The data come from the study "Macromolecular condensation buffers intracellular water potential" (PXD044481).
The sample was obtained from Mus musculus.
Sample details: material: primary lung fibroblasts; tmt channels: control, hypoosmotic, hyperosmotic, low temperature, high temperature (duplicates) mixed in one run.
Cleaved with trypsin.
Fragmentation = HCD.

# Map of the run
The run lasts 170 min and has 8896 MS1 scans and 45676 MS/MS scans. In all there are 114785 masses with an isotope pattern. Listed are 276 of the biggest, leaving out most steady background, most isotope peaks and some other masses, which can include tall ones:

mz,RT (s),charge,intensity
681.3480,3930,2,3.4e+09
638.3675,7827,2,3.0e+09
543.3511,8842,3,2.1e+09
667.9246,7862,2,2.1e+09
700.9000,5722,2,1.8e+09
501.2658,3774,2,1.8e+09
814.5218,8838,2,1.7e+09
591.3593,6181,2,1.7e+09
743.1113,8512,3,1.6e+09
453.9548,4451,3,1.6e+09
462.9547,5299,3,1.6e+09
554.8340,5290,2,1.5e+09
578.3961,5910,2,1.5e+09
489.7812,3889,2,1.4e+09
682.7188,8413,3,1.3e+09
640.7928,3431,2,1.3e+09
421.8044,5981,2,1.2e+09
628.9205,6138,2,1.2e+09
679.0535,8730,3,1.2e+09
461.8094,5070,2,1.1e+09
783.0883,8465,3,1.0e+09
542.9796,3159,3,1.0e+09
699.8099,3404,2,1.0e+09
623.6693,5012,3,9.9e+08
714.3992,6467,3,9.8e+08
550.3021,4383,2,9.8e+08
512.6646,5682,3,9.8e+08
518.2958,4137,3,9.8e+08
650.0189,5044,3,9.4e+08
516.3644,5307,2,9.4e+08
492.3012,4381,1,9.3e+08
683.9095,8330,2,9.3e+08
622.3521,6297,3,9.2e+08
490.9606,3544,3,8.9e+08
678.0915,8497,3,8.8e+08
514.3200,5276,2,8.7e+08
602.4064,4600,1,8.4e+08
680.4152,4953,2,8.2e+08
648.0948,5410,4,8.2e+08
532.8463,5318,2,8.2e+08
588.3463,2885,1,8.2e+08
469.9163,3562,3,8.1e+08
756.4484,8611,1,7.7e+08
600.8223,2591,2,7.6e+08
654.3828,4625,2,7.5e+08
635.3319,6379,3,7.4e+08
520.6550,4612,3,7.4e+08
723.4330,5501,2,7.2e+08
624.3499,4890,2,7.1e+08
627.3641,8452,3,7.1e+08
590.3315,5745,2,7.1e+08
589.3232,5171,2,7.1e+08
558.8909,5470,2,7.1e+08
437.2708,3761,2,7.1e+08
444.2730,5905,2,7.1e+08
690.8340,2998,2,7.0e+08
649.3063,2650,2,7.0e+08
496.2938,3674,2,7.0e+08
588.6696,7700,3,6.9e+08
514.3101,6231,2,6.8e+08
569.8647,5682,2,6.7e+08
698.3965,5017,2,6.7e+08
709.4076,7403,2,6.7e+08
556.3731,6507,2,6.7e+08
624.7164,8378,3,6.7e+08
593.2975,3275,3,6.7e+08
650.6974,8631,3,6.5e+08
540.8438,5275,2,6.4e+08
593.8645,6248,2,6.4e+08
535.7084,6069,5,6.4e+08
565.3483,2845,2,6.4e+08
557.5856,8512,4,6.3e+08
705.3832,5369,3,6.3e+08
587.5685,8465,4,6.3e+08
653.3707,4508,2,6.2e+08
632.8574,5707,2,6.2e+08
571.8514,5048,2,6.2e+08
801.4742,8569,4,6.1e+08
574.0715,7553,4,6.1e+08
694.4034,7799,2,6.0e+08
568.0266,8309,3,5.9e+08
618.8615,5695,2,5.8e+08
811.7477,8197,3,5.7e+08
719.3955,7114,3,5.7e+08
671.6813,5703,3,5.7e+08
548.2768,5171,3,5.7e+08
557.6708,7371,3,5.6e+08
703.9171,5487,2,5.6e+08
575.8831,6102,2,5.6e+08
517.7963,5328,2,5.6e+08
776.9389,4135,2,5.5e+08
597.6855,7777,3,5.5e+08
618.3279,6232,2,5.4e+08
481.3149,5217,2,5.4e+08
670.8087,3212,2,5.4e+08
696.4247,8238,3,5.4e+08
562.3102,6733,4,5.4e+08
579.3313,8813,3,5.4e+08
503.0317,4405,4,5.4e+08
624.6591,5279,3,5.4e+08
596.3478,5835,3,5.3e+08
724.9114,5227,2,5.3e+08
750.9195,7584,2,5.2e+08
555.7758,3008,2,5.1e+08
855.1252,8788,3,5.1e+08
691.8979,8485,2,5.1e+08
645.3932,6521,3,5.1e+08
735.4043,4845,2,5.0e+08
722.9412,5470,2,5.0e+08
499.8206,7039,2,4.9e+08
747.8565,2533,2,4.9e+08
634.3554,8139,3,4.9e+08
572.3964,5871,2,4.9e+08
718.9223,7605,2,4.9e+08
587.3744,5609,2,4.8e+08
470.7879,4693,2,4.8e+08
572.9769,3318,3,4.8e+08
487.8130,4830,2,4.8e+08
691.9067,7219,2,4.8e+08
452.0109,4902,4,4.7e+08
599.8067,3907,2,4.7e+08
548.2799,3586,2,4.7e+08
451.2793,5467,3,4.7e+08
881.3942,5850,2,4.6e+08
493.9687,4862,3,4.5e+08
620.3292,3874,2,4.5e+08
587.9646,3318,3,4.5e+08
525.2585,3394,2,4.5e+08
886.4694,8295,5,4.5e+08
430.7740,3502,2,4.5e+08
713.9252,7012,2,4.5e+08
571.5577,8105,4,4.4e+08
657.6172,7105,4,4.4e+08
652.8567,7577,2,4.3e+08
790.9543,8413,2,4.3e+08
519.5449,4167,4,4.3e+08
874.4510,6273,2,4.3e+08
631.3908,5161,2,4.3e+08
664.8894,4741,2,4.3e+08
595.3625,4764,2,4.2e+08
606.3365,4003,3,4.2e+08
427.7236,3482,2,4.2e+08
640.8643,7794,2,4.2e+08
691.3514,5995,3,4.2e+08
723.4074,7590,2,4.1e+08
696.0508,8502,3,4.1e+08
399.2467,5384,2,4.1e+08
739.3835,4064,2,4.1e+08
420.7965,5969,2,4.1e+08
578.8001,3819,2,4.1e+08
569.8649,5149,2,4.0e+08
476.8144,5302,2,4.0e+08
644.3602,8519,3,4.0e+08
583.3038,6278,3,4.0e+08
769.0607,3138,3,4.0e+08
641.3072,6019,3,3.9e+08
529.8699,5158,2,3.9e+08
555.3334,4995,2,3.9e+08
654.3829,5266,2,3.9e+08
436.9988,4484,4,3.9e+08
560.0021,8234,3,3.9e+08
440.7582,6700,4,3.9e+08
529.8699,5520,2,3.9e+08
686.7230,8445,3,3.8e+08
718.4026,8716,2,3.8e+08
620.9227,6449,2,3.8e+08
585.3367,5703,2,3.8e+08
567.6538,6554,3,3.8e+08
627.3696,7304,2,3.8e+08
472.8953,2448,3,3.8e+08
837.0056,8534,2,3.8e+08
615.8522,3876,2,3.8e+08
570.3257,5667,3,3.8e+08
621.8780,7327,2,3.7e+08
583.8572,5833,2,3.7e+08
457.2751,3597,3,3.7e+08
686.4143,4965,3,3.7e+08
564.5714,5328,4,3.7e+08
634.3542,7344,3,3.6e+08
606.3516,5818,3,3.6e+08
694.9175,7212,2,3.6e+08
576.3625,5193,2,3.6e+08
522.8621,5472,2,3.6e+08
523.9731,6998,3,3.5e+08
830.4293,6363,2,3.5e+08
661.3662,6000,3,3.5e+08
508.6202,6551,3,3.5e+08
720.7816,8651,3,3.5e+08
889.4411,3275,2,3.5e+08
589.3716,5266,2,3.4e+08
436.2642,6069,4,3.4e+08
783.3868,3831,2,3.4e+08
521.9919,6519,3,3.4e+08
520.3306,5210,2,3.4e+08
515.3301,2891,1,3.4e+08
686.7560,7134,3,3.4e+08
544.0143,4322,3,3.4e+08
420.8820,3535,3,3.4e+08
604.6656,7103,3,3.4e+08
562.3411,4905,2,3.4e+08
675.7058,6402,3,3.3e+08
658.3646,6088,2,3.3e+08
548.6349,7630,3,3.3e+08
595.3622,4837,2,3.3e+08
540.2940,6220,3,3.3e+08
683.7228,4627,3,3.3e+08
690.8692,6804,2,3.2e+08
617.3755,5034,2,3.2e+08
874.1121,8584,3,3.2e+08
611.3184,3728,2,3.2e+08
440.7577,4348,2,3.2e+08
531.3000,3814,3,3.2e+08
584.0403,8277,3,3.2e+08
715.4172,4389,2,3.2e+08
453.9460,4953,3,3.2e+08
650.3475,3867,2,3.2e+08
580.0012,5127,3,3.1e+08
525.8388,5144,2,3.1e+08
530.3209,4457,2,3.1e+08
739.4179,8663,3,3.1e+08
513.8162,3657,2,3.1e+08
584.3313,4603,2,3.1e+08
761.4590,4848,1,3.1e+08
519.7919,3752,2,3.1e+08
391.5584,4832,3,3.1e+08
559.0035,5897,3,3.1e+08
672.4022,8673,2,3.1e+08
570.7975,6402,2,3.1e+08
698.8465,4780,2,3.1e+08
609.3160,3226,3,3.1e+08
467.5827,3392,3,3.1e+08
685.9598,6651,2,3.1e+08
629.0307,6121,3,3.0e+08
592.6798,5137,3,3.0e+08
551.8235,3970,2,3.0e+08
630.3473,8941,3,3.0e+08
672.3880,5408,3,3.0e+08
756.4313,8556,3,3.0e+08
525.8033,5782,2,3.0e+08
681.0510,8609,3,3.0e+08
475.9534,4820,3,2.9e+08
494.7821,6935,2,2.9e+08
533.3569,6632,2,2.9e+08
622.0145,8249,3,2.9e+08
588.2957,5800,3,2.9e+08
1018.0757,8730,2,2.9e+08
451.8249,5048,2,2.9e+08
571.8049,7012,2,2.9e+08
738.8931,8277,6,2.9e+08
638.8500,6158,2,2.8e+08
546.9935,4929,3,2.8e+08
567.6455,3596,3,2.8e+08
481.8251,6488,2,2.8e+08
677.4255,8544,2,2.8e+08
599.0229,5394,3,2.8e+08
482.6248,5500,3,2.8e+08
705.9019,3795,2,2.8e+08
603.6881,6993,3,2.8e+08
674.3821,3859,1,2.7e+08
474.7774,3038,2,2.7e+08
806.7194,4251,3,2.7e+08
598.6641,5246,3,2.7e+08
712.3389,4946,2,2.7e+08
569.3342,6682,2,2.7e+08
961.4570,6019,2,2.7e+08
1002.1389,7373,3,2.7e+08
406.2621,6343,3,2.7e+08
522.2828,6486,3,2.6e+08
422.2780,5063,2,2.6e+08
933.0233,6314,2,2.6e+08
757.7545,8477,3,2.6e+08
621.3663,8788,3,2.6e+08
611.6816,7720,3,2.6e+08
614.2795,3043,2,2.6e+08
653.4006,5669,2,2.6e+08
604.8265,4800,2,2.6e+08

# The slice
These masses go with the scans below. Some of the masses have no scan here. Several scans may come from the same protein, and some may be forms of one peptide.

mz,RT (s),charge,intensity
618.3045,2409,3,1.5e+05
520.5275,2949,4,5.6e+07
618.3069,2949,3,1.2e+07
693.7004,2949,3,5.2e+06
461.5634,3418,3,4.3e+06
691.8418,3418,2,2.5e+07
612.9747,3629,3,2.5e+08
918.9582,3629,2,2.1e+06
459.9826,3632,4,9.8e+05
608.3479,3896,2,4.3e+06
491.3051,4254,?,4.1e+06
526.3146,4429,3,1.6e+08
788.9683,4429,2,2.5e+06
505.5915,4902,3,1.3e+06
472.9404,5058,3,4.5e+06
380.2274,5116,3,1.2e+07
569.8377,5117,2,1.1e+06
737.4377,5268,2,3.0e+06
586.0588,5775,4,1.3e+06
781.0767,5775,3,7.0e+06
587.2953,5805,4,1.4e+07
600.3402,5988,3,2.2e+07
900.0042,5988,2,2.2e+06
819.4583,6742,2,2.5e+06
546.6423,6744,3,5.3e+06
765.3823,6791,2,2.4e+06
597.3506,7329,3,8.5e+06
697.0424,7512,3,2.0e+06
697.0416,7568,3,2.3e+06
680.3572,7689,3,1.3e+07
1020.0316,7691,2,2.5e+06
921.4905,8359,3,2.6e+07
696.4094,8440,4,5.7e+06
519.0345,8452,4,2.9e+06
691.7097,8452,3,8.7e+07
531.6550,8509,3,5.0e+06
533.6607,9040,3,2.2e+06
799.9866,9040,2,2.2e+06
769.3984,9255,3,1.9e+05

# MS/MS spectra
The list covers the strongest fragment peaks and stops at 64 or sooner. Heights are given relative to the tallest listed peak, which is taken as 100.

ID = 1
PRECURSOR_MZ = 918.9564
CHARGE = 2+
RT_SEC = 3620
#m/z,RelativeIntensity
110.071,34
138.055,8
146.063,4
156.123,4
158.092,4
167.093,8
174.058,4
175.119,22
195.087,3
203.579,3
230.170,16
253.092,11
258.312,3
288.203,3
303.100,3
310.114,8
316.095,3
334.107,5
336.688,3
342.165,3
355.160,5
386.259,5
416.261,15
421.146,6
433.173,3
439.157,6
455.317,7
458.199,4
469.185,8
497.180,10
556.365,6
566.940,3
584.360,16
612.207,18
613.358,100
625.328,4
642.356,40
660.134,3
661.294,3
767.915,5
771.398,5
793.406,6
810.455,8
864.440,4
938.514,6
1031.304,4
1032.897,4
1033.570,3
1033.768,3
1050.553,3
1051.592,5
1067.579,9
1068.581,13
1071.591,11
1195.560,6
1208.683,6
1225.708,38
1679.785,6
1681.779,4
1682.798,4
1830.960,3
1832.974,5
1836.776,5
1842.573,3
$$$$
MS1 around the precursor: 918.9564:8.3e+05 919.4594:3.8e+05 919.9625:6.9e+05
Call: (+42.01)-MEGHDPK(+229.16)EPEQLR
Match confidence: 99%
From: a variant or close relative of Heterogeneous nuclear ribonucleoprotein A3 (Hnrnpa3, Q8BG05)
Peak assignments: 175.119 y1; 288.203 y2; 416.261 y3; 642.356 y5; 771.398 y6; 1225.708 y8; 613.358 y8++; 767.915 y11++; 174.058 b1; 303.100 b2; 497.180 b4; 612.207 b5; 1195.560 b8; 158.092 y1-NH3; 625.328 y5-NH3; 1208.683 y8-NH3; 146.063 a1; 469.185 a4; 167.093 internal GH-CO; 195.087 internal GH; 253.092 internal HD; 310.114 internal GHD; 355.160 internal PEQ; 439.157 internal EGHD; 455.317 internal PK(+229.16); 584.360 internal PK(+229.16)E; 810.455 internal PK(+229.16)EPE; 938.514 internal PK(+229.16)EPEQ; 110.071 immonium H; 230.170 intact tag

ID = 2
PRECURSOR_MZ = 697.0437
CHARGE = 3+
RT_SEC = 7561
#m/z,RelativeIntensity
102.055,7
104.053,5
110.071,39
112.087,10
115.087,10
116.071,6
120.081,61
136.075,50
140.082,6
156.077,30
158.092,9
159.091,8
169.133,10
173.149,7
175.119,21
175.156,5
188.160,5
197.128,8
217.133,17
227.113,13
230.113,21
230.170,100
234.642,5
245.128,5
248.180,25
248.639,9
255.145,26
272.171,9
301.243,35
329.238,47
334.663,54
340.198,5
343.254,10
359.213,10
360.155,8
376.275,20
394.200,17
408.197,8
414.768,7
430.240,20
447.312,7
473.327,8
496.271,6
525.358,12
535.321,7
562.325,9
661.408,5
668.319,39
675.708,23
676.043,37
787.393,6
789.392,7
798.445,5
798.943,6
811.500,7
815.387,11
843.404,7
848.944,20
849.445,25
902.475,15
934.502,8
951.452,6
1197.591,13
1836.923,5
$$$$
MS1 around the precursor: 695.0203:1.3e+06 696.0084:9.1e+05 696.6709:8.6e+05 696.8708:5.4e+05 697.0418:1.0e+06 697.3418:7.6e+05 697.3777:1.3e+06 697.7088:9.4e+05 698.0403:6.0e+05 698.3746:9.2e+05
Call: (+229.16)-VPVFRPM(+15.99)DLMVEASPR
Match confidence: 99%
From: Serine/threonine-protein phosphatase 2A 55 kDa regulatory subunit B alpha isoform (Ppp2r2a, Q6P1F6)
Peak assignments: 175.119 y1; 272.171 y2; 430.240 y4; 789.392 y7; 902.475 y8; 329.238 b1; 525.358 b3; 414.768 b5++; 158.092 y1-NH3; 255.145 y2-NH3; 1197.591 y11-CH4SO; 811.500 b5-NH3; 301.243 a1; 675.708 precursor-CH4SO+++; 102.055 immonium E; 104.053 immonium M; 112.087 immonium R-NH3; 120.081 immonium F; 230.170 intact tag; 676.043 precursor-CH4SO+++ iso1

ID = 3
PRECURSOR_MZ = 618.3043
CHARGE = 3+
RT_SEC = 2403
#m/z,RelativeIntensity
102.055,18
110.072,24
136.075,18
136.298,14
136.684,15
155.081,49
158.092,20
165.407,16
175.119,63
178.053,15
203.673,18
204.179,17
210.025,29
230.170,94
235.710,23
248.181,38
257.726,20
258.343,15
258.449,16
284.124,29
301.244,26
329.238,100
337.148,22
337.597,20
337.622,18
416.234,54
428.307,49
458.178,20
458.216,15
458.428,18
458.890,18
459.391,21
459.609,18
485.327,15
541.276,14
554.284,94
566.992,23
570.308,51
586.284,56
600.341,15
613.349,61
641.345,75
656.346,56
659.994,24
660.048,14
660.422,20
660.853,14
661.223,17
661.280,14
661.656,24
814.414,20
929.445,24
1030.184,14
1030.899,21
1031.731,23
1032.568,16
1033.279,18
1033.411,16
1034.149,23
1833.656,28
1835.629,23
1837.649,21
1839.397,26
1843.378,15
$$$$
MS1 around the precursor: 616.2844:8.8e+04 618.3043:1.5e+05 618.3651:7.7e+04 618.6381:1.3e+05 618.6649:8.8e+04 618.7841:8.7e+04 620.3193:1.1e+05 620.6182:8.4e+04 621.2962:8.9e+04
Call: unassigned

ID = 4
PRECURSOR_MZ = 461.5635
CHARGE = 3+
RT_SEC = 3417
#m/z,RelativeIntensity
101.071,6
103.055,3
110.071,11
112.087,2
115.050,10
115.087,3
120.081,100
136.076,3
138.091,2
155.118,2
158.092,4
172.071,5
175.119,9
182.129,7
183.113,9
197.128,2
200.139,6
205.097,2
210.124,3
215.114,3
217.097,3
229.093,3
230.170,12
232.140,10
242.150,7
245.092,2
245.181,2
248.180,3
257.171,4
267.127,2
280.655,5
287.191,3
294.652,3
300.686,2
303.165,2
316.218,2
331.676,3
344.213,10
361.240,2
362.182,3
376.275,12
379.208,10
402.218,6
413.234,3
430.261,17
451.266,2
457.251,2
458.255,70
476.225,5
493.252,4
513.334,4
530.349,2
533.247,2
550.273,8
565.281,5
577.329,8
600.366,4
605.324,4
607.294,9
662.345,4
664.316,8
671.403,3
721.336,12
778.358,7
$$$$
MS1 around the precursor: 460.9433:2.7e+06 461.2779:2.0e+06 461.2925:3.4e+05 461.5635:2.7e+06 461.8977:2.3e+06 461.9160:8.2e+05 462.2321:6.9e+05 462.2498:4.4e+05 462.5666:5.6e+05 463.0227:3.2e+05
Call: (+229.16)-GGNFGGGGGNFGR
Match confidence: 99%
From: Heterogeneous nuclear ribonucleoprotein A3 (Hnrnpa3, Q8BG05)
Peak assignments: 175.119 y1; 232.140 y2; 379.208 y3; 493.252 y4; 550.273 y5; 607.294 y6; 664.316 y7; 721.336 y8; 778.358 y9; 287.191 b1; 344.213 b2; 458.255 b3; 605.324 b4; 662.345 b5; 158.092 y1-NH3; 215.114 y2-NH3; 362.182 y3-NH3; 476.225 y4-NH3; 533.247 y5-NH3; 267.127 y5-NH3++; 316.218 a2; 430.261 a3; 577.329 a4; 115.050 internal GG; 172.071 internal GN; 205.097 internal FG; 229.093 internal GGN; 112.087 immonium R-NH3; 120.081 immonium F; 230.170 intact tag

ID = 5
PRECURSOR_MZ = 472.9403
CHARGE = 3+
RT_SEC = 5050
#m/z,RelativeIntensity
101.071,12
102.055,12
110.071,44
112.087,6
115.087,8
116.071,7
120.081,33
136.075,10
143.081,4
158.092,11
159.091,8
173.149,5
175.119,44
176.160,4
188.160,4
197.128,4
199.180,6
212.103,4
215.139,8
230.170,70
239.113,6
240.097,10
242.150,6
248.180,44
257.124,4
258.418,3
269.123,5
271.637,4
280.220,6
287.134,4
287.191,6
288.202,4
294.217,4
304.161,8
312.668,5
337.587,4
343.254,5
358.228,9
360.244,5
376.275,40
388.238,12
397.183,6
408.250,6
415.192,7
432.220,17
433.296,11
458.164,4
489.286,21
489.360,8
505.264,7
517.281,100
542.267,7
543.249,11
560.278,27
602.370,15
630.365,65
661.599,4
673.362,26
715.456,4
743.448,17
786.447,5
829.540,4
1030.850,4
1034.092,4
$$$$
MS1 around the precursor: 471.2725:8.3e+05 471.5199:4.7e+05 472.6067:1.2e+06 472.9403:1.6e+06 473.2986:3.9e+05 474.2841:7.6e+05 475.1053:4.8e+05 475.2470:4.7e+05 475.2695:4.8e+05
Call: (+229.16)-GTELLLQQER as its M+1 isotope
Match confidence: 99%
From: Leucyl-cystinyl aminopeptidase (Lnpep, Q8C129)
Peak assignments: 175.119 y1; 304.161 y2; 432.220 y3; 560.278 y4; 673.362 y5; 786.447 y6; 287.191 b1; 388.238 b2; 517.281 b3; 630.365 b4; 743.448 b5; 158.092 y1-NH3; 287.134 y2-NH3; 415.192 y3-NH3; 542.267 y4-H2O; 543.249 y4-NH3; 271.637 y4-H2O++; 360.244 a2; 489.286 a3; 602.370 a4; 715.456 a5; 242.150 internal LQ; 257.124 internal QQ; 101.071 immonium Q; 102.055 immonium E; 112.087 immonium R-NH3; 230.170 intact tag

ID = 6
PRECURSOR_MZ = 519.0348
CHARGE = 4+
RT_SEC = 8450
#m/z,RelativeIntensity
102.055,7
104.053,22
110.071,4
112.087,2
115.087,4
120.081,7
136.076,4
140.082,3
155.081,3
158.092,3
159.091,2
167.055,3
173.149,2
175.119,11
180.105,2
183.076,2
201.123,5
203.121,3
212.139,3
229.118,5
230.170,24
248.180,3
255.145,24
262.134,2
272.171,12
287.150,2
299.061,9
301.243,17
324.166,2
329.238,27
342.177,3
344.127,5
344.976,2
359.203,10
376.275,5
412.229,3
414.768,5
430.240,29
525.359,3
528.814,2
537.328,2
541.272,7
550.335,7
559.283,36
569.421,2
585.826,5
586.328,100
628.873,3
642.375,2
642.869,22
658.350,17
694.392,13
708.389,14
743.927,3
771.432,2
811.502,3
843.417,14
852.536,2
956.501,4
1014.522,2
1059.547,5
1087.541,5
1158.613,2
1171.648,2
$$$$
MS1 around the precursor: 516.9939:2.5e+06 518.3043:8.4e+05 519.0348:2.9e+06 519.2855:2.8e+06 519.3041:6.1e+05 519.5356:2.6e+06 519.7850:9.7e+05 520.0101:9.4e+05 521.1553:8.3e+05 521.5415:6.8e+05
Compared with scan 2, the neutral mass is about 16.00 Da lighter. Shared peaks include that scan's b1, b3, b5++, y1, y2 and y4.
Call: (+229.16)-VPVFRPMDLMVEASPR
Match confidence: 99%
From: Serine/threonine-protein phosphatase 2A 55 kDa regulatory subunit B alpha isoform (Ppp2r2a, Q6P1F6)
Peak assignments: 175.119 y1; 272.171 y2; 359.203 y3; 180.105 y3++; 430.240 y4; 559.283 y5; 658.350 y6; 329.238 b1; 525.359 b3; 414.768 b5++; 528.814 b7++; 1171.648 b8; 586.328 b8++; 642.869 b9++; 708.389 b10++; 158.092 y1-NH3; 255.145 y2-NH3; 342.177 y3-NH3; 412.229 y4-H2O; 541.272 y5-H2O; 811.502 b5-NH3; 301.243 a1; 201.123 internal DL-CO; 229.118 internal DL; 344.127 internal PMD; 102.055 immonium E; 104.053 immonium M; 112.087 immonium R-NH3; 120.081 immonium F; 230.170 intact tag

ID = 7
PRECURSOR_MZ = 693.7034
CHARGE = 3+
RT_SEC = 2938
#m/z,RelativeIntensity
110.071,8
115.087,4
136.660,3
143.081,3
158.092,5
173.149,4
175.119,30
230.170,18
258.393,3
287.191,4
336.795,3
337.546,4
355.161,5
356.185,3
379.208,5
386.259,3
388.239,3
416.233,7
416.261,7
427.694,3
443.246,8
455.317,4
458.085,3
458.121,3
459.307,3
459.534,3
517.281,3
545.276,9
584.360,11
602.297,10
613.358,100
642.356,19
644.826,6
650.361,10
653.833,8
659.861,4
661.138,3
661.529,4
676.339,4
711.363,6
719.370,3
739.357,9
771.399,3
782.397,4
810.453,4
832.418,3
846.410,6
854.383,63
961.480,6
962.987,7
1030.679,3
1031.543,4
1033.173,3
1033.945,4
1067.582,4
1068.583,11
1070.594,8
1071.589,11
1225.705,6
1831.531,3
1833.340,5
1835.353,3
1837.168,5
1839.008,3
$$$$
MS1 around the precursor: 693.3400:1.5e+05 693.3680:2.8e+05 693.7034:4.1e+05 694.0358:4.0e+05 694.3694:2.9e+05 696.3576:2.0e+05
Call: (+229.16)-GEEGHDPK(+229.16)EPEQLR
Match confidence: 90%
From: Heterogeneous nuclear ribonucleoprotein A3 (Hnrnpa3, Q8BG05)
Peak assignments: 175.119 y1; 416.261 y3; 642.356 y5; 771.399 y6; 1225.705 y8; 613.358 y8++; 287.191 b1; 416.233 b2; 545.276 b3; 602.297 b4; 739.357 b5; 854.383 b6; 427.694 b6++; 719.370 b9++; 832.418 b11++; 158.092 y1-NH3; 388.239 a2; 517.281 a3; 711.363 a5; 355.161 internal PEQ; 455.317 internal PK(+229.16); 584.360 internal PK(+229.16)E; 810.453 internal PK(+229.16)EPE; 110.071 immonium H; 230.170 intact tag

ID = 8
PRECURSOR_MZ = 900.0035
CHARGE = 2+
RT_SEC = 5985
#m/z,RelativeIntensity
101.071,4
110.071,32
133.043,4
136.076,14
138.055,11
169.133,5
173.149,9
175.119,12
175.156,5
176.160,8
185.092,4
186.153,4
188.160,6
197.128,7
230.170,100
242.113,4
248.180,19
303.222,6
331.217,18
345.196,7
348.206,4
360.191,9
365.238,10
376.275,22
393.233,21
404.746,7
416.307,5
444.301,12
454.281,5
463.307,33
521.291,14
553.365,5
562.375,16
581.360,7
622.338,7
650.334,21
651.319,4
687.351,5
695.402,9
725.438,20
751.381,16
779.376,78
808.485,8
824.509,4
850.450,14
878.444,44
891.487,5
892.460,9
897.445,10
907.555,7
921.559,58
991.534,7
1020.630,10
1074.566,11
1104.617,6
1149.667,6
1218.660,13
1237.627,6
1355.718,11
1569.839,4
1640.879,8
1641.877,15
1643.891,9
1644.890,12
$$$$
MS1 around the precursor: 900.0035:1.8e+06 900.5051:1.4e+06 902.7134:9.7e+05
Call: (+229.16)-TLHNLVIQYAGQGR
Match confidence: 90%
From: Kinesin light chain 3 (Klc3, Q91W40)
Peak assignments: 175.119 y1; 651.319 y6; 779.376 y7; 892.460 y8; 991.534 y9; 1104.617 y10; 1218.660 y11; 1355.718 y12; 331.217 b1; 444.301 b2; 581.360 b3; 695.402 b4; 808.485 b5; 907.555 b6; 1020.630 b7; 303.222 a1; 416.307 a2; 553.365 a3; 891.487 precursor-NH3++; 101.071 immonium Q; 110.071 immonium H; 136.076 immonium Y; 230.170 intact tag
Looks chimeric with: (+229.16)-YQEEVPVYVSK(+229.16), charge 2, m/z 900.00; its peaks: 376.275 y1; 463.307 y2; 521.291 b2; 562.375 y3; 650.334 b3; 725.438 y4; 824.509 y5; 878.444 b5; 921.559 y6; 1074.566 b7; 1149.667 y8; 1237.627 b8

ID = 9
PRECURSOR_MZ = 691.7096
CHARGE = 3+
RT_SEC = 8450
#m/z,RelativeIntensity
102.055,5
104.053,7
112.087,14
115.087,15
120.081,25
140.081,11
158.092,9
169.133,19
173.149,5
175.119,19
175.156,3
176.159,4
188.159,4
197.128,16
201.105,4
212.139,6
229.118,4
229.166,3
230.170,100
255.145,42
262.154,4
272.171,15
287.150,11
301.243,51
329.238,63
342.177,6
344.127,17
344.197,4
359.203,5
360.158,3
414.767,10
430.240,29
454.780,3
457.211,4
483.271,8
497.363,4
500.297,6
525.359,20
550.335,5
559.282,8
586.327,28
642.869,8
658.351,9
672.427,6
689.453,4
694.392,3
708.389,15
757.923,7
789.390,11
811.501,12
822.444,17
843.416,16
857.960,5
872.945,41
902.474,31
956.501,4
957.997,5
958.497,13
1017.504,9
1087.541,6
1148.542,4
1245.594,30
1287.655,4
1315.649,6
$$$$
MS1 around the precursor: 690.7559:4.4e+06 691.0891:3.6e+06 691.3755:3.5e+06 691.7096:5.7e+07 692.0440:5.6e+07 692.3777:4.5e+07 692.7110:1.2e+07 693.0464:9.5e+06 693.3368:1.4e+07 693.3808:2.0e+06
Same neutral mass as scan 6, at another charge and at about the same time. Shared peaks include scan 6's b9++, b10++, y1, y2, y3, y4, y5 and y6.
Call: (+229.16)-VPVFRPMDLMVEASPR
Match confidence: 99%
From: Serine/threonine-protein phosphatase 2A 55 kDa regulatory subunit B alpha isoform (Ppp2r2a, Q6P1F6)
Peak assignments: 175.119 y1; 272.171 y2; 359.203 y3; 430.240 y4; 559.282 y5; 658.351 y6; 789.390 y7; 902.474 y8; 1017.504 y9; 1148.542 y10; 1245.594 y11; 872.945 y15++; 329.238 b1; 525.359 b3; 672.427 b4; 414.767 b5++; 586.327 b8++; 642.869 b9++; 708.389 b10++; 757.923 b11++; 822.444 b12++; 857.960 b13++; 158.092 y1-NH3; 255.145 y2-NH3; 342.177 y3-NH3; 811.501 b5-NH3; 454.780 b6-NH3++; 301.243 a1; 497.363 a3; 169.133 internal PV-CO; 197.128 internal PV; 229.118 internal DL; 344.127 internal PMD; 344.197 internal PVF; 360.158 internal MDL; 457.211 internal PMDL; 500.297 internal PVFR; 102.055 immonium E; 104.053 immonium M; 112.087 immonium R-NH3; 120.081 immonium F; 230.170 intact tag

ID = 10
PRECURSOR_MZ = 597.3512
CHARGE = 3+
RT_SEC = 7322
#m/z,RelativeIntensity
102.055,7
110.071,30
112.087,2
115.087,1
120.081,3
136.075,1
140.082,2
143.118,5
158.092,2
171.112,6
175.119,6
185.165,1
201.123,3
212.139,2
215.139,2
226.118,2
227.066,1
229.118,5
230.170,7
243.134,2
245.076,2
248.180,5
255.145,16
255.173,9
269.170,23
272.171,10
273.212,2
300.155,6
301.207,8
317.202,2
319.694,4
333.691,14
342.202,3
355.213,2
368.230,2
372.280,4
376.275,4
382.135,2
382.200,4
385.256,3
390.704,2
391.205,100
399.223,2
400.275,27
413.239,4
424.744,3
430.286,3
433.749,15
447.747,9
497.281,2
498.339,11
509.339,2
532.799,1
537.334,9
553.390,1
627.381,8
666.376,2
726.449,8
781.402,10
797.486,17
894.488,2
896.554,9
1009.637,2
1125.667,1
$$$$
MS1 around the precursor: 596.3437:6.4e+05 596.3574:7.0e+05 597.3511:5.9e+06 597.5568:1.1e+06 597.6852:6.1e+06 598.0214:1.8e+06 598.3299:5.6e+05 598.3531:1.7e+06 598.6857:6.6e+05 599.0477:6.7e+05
Call: (+229.16)-AVHEDIVAVELLPR
Match confidence: 99%
From: Exosome complex exonuclease RRP44 (Dis3, Q9CSH3)
Peak assignments: 175.119 y1; 272.171 y2; 385.256 y3; 498.339 y4; 627.381 y5; 726.449 y6; 797.486 y7; 896.554 y8; 1009.637 y9; 301.207 b1; 400.275 b2; 537.334 b3; 269.170 b3++; 666.376 b4; 333.691 b4++; 781.402 b5; 391.205 b5++; 894.488 b6; 447.747 b6++; 497.281 b7++; 532.799 b8++; 158.092 y1-NH3; 255.145 y2-NH3; 368.230 y3-NH3; 355.213 y6-NH3++; 382.200 b5-H2O++; 273.212 a1; 372.280 a2; 509.339 a3; 143.118 internal VA-CO; 171.112 internal VA; 201.123 internal DI-CO; 215.139 internal EL-CO; 227.066 internal ED-H2O; 229.118 internal DI; 243.134 internal EL; 245.076 internal ED; 300.155 internal AVE; 342.202 internal VEL; 382.135 internal HED; 399.223 internal DIVA; 413.239 internal AVEL; 102.055 immonium E; 110.071 immonium H; 112.087 immonium R-NH3; 230.170 intact tag

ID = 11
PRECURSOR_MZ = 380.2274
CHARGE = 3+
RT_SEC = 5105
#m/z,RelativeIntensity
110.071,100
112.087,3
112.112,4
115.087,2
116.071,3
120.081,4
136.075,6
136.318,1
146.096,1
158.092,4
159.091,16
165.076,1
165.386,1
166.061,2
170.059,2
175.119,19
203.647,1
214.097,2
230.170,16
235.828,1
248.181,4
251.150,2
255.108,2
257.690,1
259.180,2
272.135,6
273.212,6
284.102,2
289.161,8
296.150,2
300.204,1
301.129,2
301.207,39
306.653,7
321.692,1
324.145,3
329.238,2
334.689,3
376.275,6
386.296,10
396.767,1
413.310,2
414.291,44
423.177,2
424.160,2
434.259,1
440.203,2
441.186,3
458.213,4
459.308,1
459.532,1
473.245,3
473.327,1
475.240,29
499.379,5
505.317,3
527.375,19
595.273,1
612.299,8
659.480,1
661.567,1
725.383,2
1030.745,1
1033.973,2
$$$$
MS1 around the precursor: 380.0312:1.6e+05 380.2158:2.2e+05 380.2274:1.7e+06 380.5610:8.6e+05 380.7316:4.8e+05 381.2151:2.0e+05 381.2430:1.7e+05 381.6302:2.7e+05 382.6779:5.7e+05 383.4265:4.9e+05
Call: (+229.16)-ALLHWNR
Match confidence: 99%
From: Protein sel-1 homolog 1 (Sel1l, Q9Z2G6)
Peak assignments: 175.119 y1; 289.161 y2; 475.240 y3; 612.299 y4; 306.653 y4++; 725.383 y5; 301.207 b1; 414.291 b2; 527.375 b3; 158.092 y1-NH3; 272.135 y2-NH3; 458.213 y3-NH3; 595.273 y4-NH3; 273.212 a1; 386.296 a2; 499.379 a3; 251.150 internal LH; 296.150 internal HW-CO; 301.129 internal WN; 324.145 internal HW; 110.071 immonium H; 112.087 immonium R-NH3; 159.091 immonium W; 230.170 intact tag

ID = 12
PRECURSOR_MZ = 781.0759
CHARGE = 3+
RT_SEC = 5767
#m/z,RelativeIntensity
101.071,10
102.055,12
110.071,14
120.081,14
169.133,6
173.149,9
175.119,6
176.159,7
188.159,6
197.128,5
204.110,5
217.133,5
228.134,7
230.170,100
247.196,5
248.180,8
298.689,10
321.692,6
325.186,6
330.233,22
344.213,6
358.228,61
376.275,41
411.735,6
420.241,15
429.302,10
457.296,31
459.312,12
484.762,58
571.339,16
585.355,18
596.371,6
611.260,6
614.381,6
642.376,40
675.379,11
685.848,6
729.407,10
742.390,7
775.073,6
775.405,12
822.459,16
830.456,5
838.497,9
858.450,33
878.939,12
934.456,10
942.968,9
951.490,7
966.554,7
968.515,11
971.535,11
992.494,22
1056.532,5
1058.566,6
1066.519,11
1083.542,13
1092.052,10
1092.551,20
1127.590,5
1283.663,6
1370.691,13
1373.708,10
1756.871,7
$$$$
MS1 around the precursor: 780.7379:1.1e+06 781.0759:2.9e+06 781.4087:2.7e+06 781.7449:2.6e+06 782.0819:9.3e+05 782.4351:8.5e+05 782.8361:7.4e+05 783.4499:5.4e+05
Call: (+229.16)-QVQGSEISSIDEFC(+57.02)RK(+229.16)
Match confidence: 99%
From: Vacuolar protein sorting-associated protein 28 homolog (Vps28, Q9D1C8)
Peak assignments: 376.275 y1; 420.241 y4++; 968.515 y5; 484.762 y5++; 1083.542 y6; 1283.663 y8; 1370.691 y9; 685.848 y9++; 742.390 y10++; 1756.871 y13; 878.939 y13++; 942.968 y14++; 992.494 y15++; 358.228 b1; 457.296 b2; 585.355 b3; 642.376 b4; 729.407 b5; 858.450 b6; 971.535 b7; 1058.566 b8; 1373.708 b11; 675.379 y3-NH3; 951.490 y5-NH3; 1066.519 y6-NH3; 934.456 y14-NH3++; 1127.590 b9-H2O; 330.233 a1; 429.302 a2; 614.381 a4; 830.456 a6; 775.073 precursor-H2O+++; 775.405 precursor-NH3+++; 228.134 internal VQ; 101.071 immonium Q; 102.055 immonium E; 120.081 immonium F; 230.170 intact tag

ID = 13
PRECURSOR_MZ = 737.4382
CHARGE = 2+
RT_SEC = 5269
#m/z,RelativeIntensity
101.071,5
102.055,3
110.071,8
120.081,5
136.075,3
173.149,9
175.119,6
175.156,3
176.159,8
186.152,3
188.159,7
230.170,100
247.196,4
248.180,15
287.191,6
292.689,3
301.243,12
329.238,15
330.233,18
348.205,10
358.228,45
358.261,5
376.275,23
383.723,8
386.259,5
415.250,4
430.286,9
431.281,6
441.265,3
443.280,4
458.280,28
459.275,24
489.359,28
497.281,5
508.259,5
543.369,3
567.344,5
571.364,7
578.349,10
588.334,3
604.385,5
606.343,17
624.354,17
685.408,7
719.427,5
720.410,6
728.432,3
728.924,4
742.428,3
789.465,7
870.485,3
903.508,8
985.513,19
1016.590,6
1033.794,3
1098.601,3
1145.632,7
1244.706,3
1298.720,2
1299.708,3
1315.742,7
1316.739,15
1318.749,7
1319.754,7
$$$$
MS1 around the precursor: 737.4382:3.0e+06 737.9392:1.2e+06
Call: (+229.16)-VEINGQDLK(+229.16)
Match confidence: 99%
From: Beta-secretase 1 (Bace1, P56818)
Peak assignments: 376.275 y1; 489.359 y2; 604.385 y3; 789.465 y5; 903.508 y6; 1016.590 y7; 1145.632 y8; 329.238 b1; 458.280 b2; 571.364 b3; 685.408 b4; 742.428 b5; 870.485 b6; 985.513 b7; 1098.601 b8; 301.243 a1; 430.286 a2; 543.369 a3; 728.432 precursor-H2O++; 728.924 precursor-NH3++; 101.071 immonium Q; 102.055 immonium E; 230.170 intact tag

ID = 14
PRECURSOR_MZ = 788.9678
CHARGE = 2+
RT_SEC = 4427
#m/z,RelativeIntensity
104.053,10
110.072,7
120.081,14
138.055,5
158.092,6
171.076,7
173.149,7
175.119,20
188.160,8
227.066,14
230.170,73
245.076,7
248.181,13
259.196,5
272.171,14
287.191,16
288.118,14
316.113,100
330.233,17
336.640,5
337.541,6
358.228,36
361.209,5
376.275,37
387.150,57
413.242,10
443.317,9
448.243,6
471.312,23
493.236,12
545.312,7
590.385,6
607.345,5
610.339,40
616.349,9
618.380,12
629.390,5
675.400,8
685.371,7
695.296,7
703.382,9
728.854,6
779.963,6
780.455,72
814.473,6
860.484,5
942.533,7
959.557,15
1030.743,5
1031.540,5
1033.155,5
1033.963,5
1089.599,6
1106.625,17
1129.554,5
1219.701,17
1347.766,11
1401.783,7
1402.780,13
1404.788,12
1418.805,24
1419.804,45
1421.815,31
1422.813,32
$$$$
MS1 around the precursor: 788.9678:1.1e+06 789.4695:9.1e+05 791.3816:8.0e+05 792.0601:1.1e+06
Call: (+229.16)-GALFGANANRK(+229.16)
Match confidence: 99%
From: V-type proton ATPase subunit E 1 (Atp6v1e1, P50518)
Peak assignments: 376.275 y1; 959.557 y7; 1106.625 y8; 1219.701 y9; 287.191 b1; 358.228 b2; 471.312 b3; 618.380 b4; 675.400 b5; 860.484 b7; 629.390 y3-NH3; 814.473 y5-NH3; 942.533 y7-NH3; 1089.599 y8-NH3; 259.196 a1; 330.233 a2; 443.317 a3; 590.385 a4; 779.963 precursor-H2O++; 780.455 precursor-NH3++; 120.081 immonium F; 230.170 intact tag

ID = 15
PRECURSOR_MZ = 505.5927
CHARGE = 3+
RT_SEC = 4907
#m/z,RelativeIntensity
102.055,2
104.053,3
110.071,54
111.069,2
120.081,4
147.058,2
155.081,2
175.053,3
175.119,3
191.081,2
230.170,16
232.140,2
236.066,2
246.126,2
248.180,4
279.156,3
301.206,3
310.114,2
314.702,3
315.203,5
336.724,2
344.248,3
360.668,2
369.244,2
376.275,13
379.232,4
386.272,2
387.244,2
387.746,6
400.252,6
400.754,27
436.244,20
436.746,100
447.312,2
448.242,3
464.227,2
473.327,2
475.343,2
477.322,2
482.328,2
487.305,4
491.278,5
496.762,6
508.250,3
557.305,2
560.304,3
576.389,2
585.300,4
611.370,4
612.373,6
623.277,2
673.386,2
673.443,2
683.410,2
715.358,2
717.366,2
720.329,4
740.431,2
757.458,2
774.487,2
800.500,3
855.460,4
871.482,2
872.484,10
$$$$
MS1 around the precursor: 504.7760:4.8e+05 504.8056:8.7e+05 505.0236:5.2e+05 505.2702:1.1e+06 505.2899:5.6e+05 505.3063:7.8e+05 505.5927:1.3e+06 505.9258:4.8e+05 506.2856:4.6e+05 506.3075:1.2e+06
Call: (+229.16)-MSHLPPDFEGR
Match confidence: 99%
From: Vacuolar protein sorting-associated protein 28 homolog (Vps28, Q9D1C8)
Peak assignments: 175.119 y1; 232.140 y2; 508.250 y4; 623.277 y5; 720.329 y6; 360.668 y6++; 448.242 b2; 585.300 b3; 557.305 a3; 102.055 immonium E; 104.053 immonium M; 110.071 immonium H; 120.081 immonium F; 230.170 intact tag

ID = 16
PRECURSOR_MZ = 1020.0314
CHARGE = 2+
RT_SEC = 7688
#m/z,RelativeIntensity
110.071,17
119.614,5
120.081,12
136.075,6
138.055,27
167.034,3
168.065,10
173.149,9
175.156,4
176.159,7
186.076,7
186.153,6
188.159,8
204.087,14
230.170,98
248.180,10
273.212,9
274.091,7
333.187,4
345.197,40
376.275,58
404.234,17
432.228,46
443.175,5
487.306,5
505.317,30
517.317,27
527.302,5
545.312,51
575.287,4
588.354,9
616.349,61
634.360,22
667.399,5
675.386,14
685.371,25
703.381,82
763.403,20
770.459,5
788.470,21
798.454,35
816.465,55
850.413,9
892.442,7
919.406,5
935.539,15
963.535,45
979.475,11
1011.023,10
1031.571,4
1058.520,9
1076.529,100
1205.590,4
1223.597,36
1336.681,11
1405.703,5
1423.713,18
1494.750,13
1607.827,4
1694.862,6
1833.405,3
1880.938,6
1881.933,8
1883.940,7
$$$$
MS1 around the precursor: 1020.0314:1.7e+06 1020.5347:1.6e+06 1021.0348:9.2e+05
Call: (+229.16)-DSLASLFPSEEEEK(+229.16)
Match confidence: 99%
From: Kinesin light chain 3 (Klc3, Q91W40)
Peak assignments: 376.275 y1; 505.317 y2; 634.360 y3; 763.403 y4; 892.442 y5; 979.475 y6; 1076.529 y7; 1223.597 y8; 1336.681 y9; 1423.713 y10; 1494.750 y11; 1607.827 y12; 1694.862 y13; 345.197 b1; 432.228 b2; 545.312 b3; 616.349 b4; 703.381 b5; 816.465 b6; 963.535 b7; 1405.703 b11; 487.306 y2-H2O; 1058.520 y7-H2O; 1205.590 y8-H2O; 527.302 b3-H2O; 685.371 b5-H2O; 798.454 b6-H2O; 404.234 a2; 517.317 a3; 588.354 a4; 675.386 a5; 788.470 a6; 935.539 a7; 1011.023 precursor-H2O++; 443.175 internal PSEE; 120.081 immonium F; 230.170 intact tag

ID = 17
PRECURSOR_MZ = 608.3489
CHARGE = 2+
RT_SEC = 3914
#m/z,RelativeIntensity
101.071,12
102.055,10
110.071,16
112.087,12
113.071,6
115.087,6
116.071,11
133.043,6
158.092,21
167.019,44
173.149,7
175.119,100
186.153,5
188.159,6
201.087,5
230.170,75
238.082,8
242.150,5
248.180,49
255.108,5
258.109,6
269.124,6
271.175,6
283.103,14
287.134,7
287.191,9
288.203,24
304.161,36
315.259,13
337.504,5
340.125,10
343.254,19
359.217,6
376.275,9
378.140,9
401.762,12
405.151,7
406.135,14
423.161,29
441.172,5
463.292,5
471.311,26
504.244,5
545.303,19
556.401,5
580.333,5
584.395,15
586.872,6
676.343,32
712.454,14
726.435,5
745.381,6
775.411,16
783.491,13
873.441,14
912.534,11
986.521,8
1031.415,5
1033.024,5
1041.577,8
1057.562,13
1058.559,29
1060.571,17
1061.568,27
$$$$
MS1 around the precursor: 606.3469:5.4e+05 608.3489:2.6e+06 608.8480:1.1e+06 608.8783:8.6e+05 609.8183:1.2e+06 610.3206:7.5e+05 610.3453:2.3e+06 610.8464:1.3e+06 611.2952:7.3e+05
Call: (+229.16)-LQLQAEER
Match confidence: 99%
From: Fibroblast growth factor 2 (Fgf2, P15655)
Peak assignments: 175.119 y1; 304.161 y2; 504.244 y4; 745.381 y6; 873.441 y7; 343.254 b1; 471.311 b2; 584.395 b3; 712.454 b4; 783.491 b5; 912.534 b6; 1041.577 b7; 158.092 y1-NH3; 287.134 y2-NH3; 315.259 a1; 556.401 a3; 101.071 immonium Q; 102.055 immonium E; 112.087 immonium R-NH3; 230.170 intact tag

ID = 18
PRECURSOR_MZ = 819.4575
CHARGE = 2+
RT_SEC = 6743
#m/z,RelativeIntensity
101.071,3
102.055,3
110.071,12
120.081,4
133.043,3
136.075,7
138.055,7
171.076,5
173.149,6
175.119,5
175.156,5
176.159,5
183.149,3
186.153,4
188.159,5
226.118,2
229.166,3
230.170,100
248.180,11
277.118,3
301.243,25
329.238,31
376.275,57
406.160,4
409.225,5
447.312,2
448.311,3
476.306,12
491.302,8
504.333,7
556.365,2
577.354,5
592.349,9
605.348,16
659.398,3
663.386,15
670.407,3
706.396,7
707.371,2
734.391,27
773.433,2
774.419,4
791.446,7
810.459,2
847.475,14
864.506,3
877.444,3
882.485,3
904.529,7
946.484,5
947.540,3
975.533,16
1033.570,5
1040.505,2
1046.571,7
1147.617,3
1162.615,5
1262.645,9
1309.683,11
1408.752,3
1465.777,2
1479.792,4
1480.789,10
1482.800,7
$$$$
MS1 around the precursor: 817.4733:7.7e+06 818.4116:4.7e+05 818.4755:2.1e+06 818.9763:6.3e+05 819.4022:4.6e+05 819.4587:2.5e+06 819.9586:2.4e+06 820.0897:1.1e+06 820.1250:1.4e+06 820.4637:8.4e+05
Call: (+229.16)-VFEELQATDK(+229.16)
Match confidence: 99%
From: Nuclear pore complex protein Nup107 (Nup107, Q8BH74)
Peak assignments: 376.275 y1; 491.302 y2; 592.349 y3; 663.386 y4; 791.446 y5; 904.529 y6; 1033.570 y7; 1162.615 y8; 1309.683 y9; 329.238 b1; 476.306 b2; 605.348 b3; 734.391 b4; 847.475 b5; 975.533 b6; 1046.571 b7; 1147.617 b8; 1262.645 b9; 773.433 y5-H2O; 774.419 y5-NH3; 301.243 a1; 448.311 a2; 577.354 a3; 706.396 a4; 947.540 a6; 810.459 precursor-H2O++; 277.118 internal FE; 406.160 internal FEE; 101.071 immonium Q; 102.055 immonium E; 120.081 immonium F; 230.170 intact tag

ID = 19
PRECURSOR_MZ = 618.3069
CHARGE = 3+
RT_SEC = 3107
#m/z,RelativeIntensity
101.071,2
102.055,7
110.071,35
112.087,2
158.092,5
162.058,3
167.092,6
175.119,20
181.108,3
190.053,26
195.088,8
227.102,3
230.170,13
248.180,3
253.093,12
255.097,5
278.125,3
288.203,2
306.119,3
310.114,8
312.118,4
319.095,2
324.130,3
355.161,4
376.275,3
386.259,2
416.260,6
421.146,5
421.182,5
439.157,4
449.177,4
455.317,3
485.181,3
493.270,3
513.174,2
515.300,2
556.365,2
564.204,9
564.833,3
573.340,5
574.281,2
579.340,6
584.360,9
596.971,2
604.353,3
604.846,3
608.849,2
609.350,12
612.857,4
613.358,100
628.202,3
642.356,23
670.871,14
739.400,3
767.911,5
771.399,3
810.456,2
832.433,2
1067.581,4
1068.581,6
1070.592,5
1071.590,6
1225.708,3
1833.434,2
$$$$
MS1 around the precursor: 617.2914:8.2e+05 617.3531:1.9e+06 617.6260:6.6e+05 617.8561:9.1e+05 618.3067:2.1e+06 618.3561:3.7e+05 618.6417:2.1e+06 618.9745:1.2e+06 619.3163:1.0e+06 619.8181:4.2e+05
Relative to scan 1, the neutral mass is about 16.00 Da heavier. The peaks in common include that scan's y1, y2, y3, y5, y6, y8, y8++ and y11++. Shifted by that mass: scan 1's b1 to 190.053, b2 to 319.095, b4 to 513.174, b5 to 628.202.
Call: (+42.01)-M(+15.99)EGHDPK(+229.16)EPEQLR
Match confidence: 99%
From: a variant or close relative of Heterogeneous nuclear ribonucleoprotein A3 (Hnrnpa3, Q8BG05)
Peak assignments: 175.119 y1; 288.203 y2; 416.260 y3; 642.356 y5; 771.399 y6; 564.833 y7++; 1225.708 y8; 613.358 y8++; 670.871 y9++; 739.400 y10++; 493.270 y10+++; 767.911 y11++; 832.433 y12++; 190.053 b1; 319.095 b2; 513.174 b4; 628.202 b5; 158.092 y1-NH3; 604.353 y8-H2O++; 604.846 y8-NH3++; 255.097 b2-CH4SO; 312.118 b3-CH4SO; 449.177 b4-CH4SO; 564.204 b5-CH4SO; 162.058 a1; 485.181 a4; 596.971 precursor-CH4SO+++; 167.092 internal GH-CO; 195.088 internal GH; 227.102 internal EP; 253.093 internal HD; 306.119 internal EGH-H2O; 310.114 internal GHD; 324.130 internal EGH; 355.161 internal PEQ; 439.157 internal EGHD; 455.317 internal PK(+229.16); 584.360 internal PK(+229.16)E; 810.456 internal PK(+229.16)EPE; 101.071 immonium Q; 102.055 immonium E; 110.071 immonium H; 112.087 immonium R-NH3; 230.170 intact tag

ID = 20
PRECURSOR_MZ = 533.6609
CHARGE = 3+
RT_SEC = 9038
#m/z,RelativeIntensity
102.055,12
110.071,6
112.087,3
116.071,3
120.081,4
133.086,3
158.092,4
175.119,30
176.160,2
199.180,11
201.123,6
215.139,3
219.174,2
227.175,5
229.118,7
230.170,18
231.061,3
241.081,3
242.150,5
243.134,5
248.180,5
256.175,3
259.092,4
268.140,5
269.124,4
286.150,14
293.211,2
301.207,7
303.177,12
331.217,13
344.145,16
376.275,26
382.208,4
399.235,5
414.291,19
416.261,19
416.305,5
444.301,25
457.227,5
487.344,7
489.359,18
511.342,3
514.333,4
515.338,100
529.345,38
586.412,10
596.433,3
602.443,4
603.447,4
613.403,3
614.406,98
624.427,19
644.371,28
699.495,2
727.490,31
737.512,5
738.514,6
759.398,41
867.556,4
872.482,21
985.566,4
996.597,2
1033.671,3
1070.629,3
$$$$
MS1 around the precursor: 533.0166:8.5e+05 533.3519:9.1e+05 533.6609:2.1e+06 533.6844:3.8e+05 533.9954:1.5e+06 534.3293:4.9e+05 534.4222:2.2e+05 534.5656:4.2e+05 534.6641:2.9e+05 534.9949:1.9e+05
Call: (+229.16)-TIAVLLDDILQR
Match confidence: 99%
From: Coiled-coil domain-containing protein 126 (Ccdc126, Q8BIS8)
Peak assignments: 175.119 y1; 303.177 y2; 416.261 y3; 529.345 y4; 644.371 y5; 759.398 y6; 872.482 y7; 985.566 y8; 331.217 b1; 444.301 b2; 515.338 b3; 614.406 b4; 727.490 b5; 1070.629 b8; 158.092 y1-NH3; 286.150 y2-NH3; 399.235 y3-NH3; 416.305 a2; 487.344 a3; 586.412 a4; 699.495 a5; 199.180 internal LL-CO; 201.123 internal LD-CO; 227.175 internal LL; 229.118 internal LD; 231.061 internal DD; 242.150 internal LQ; 344.145 internal LDD; 457.227 internal LLDD; 112.087 immonium R-NH3; 230.170 intact tag
Looks chimeric with: (+229.16)-ALPILEELLK(+229.16), charge 3, m/z 533.02; its peaks: 376.275 y1; 414.291 b2; 489.359 y2; 511.342 b3; 602.443 y3; 624.427 b4; 737.512 b5

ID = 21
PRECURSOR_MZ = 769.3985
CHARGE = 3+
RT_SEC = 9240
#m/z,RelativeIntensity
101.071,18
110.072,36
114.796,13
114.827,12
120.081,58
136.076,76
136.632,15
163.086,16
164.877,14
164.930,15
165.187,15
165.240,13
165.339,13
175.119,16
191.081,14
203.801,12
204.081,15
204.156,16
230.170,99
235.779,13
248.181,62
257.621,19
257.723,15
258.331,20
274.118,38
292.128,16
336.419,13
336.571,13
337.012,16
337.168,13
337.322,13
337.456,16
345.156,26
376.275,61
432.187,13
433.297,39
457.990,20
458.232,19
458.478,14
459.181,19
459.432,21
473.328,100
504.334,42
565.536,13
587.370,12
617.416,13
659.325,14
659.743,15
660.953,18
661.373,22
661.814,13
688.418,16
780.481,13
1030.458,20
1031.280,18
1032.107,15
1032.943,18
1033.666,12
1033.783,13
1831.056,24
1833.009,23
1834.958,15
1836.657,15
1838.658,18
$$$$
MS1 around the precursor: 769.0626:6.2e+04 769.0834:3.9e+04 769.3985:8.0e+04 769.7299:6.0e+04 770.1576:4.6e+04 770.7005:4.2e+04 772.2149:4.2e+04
Call: no reliable match

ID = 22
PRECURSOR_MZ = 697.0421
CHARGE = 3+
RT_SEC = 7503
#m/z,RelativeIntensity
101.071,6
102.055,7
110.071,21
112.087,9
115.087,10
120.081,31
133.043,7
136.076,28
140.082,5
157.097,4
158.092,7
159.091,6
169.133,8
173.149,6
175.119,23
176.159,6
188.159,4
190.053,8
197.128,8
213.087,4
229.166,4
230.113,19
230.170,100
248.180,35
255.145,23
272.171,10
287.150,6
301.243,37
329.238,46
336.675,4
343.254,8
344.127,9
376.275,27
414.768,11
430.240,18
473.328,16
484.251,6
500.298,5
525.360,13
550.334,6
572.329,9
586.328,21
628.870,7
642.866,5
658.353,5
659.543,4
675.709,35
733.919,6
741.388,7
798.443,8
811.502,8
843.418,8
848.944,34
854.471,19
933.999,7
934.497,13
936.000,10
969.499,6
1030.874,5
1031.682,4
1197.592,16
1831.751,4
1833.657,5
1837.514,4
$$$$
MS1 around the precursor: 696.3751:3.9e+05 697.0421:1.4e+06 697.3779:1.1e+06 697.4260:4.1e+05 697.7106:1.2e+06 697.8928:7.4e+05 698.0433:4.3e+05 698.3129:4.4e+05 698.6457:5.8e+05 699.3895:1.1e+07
Same precursor as scan 2. A modification may sit on another residue here, which would move the fragments between the two sites. The peaks in common include scan 2's b1, b3, b5++, y1, y2 and y4.
Call: (+229.16)-VPVFRPMDLM(+15.99)VEASPR
Match confidence: 99%
From: Serine/threonine-protein phosphatase 2A 55 kDa regulatory subunit B alpha isoform (Ppp2r2a, Q6P1F6)
Peak assignments: 175.119 y1; 272.171 y2; 430.240 y4; 658.353 y6; 329.238 b1; 525.360 b3; 414.768 b5++; 586.328 b8++; 642.866 b9++; 158.092 y1-NH3; 255.145 y2-NH3; 741.388 y7-CH4SO; 854.471 y8-CH4SO; 969.499 y9-CH4SO; 1197.592 y11-CH4SO; 811.502 b5-NH3; 301.243 a1; 675.709 precursor-CH4SO+++; 344.127 internal PMD; 500.298 internal PVFR; 102.055 immonium E; 112.087 immonium R-NH3; 120.081 immonium F; 230.170 intact tag

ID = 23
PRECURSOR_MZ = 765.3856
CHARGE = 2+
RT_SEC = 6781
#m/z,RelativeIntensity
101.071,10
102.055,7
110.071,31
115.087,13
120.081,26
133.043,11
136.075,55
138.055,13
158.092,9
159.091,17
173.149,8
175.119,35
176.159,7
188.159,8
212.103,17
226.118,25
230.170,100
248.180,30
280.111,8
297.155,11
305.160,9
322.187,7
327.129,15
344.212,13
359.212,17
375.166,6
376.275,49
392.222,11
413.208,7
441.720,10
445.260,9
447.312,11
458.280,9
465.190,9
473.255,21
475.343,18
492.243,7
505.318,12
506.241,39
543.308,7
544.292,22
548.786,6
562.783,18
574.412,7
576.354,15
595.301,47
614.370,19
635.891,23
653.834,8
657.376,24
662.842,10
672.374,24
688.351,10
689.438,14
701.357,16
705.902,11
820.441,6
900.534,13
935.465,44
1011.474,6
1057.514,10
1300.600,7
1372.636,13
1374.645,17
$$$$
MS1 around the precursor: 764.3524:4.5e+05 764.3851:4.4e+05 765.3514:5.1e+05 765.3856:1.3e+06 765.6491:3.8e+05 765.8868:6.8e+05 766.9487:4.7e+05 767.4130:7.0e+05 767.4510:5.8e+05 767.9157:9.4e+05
Call: (+229.16)-NEALYDIC(+57.02)FR
Match confidence: 99%
From: Tubulin beta-4A chain (Tubb4a, Q9D6F9) (or a close relative)
Peak assignments: 175.119 y1; 322.187 y2; 595.301 y4; 1057.514 y8; 344.212 b1; 473.255 b2; 544.292 b3; 657.376 b4; 820.441 b5; 935.465 b6; 158.092 y1-NH3; 305.160 y2-NH3; 465.190 y3-NH3; 445.260 a2; 102.055 immonium E; 120.081 immonium F; 133.043 immonium C(cam); 136.075 immonium Y; 230.170 intact tag

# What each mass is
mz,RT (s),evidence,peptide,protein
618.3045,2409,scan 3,unlabelled,-
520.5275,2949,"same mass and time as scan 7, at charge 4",(+229.16)-GEEGHDPK(+229.16)EPEQLR,Hnrnpa3
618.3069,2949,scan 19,(+42.01)-M(+15.99)EGHDPK(+229.16)EPEQLR,a variant or close relative of Hnrnpa3
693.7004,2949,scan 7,(+229.16)-GEEGHDPK(+229.16)EPEQLR,Hnrnpa3
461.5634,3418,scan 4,(+229.16)-GGNFGGGGGNFGR,Hnrnpa3
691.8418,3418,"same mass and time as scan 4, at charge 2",(+229.16)-GGNFGGGGGNFGR,Hnrnpa3
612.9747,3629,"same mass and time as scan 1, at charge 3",(+42.01)-MEGHDPK(+229.16)EPEQLR,a variant or close relative of Hnrnpa3
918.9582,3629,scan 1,(+42.01)-MEGHDPK(+229.16)EPEQLR,a variant or close relative of Hnrnpa3
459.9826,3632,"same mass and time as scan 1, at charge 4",(+42.01)-MEGHDPK(+229.16)EPEQLR,a variant or close relative of Hnrnpa3
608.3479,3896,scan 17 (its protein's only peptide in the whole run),(+229.16)-LQLQAEER,Fgf2 (rests on one peptide)
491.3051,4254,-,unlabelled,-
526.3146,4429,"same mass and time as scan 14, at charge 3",(+229.16)-GALFGANANRK(+229.16),Atp6v1e1
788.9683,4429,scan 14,(+229.16)-GALFGANANRK(+229.16),Atp6v1e1
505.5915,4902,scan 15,(+229.16)-MSHLPPDFEGR,Vps28
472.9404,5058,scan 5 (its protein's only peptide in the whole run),(+229.16)-GTELLLQQER as its M+1 isotope,Lnpep (rests on one peptide)
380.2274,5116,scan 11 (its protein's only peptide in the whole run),(+229.16)-ALLHWNR,Sel1l (rests on one peptide)
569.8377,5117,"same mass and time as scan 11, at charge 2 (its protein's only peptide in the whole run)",(+229.16)-ALLHWNR,Sel1l (rests on one peptide)
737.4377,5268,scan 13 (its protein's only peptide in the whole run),(+229.16)-VEINGQDLK(+229.16),Bace1 (rests on one peptide)
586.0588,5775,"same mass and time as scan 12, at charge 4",(+229.16)-QVQGSEISSIDEFC(+57.02)RK(+229.16),Vps28
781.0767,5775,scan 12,(+229.16)-QVQGSEISSIDEFC(+57.02)RK(+229.16),Vps28
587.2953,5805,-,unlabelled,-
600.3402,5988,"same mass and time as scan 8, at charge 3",(+229.16)-TLHNLVIQYAGQGR,Klc3
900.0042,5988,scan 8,(+229.16)-TLHNLVIQYAGQGR,Klc3
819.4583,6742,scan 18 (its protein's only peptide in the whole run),(+229.16)-VFEELQATDK(+229.16),Nup107 (rests on one peptide)
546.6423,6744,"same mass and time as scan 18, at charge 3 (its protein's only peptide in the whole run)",(+229.16)-VFEELQATDK(+229.16),Nup107 (rests on one peptide)
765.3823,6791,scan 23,(+229.16)-NEALYDIC(+57.02)FR,Tubb4a (or a close relative)
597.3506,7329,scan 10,(+229.16)-AVHEDIVAVELLPR,Dis3
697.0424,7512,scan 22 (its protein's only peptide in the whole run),(+229.16)-VPVFRPMDLM(+15.99)VEASPR,Ppp2r2a (rests on one peptide)
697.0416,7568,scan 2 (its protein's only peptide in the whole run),(+229.16)-VPVFRPM(+15.99)DLMVEASPR,Ppp2r2a (rests on one peptide)
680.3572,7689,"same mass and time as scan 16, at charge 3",(+229.16)-DSLASLFPSEEEEK(+229.16),Klc3
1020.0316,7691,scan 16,(+229.16)-DSLASLFPSEEEEK(+229.16),Klc3
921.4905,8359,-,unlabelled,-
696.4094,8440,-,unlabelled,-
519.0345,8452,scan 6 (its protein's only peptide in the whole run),(+229.16)-VPVFRPMDLMVEASPR,Ppp2r2a (rests on one peptide)
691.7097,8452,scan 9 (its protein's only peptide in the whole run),(+229.16)-VPVFRPMDLMVEASPR,Ppp2r2a (rests on one peptide)
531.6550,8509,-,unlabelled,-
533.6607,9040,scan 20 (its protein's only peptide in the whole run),(+229.16)-TIAVLLDDILQR,Ccdc126 (rests on one peptide)
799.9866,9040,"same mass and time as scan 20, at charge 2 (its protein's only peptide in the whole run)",(+229.16)-TIAVLLDDILQR,Ccdc126 (rests on one peptide)
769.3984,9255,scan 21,unlabelled,-

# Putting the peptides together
- Scans 1, 4, 7 and 19: 3 peptides of Heterogeneous nuclear ribonucleoprotein A3 (Hnrnpa3, Q8BG05) or of its close relatives.
- Scans 8 and 16: 2 peptides of Kinesin light chain 3 (Klc3, Q91W40). These scans cover residues 172-185 and 209-222 of its 508 residues.
- Scans 12 and 15: 2 peptides of Vacuolar protein sorting-associated protein 28 homolog (Vps28, Q9D1C8). These scans cover residues 83-98 and 167-177 of its 221 residues.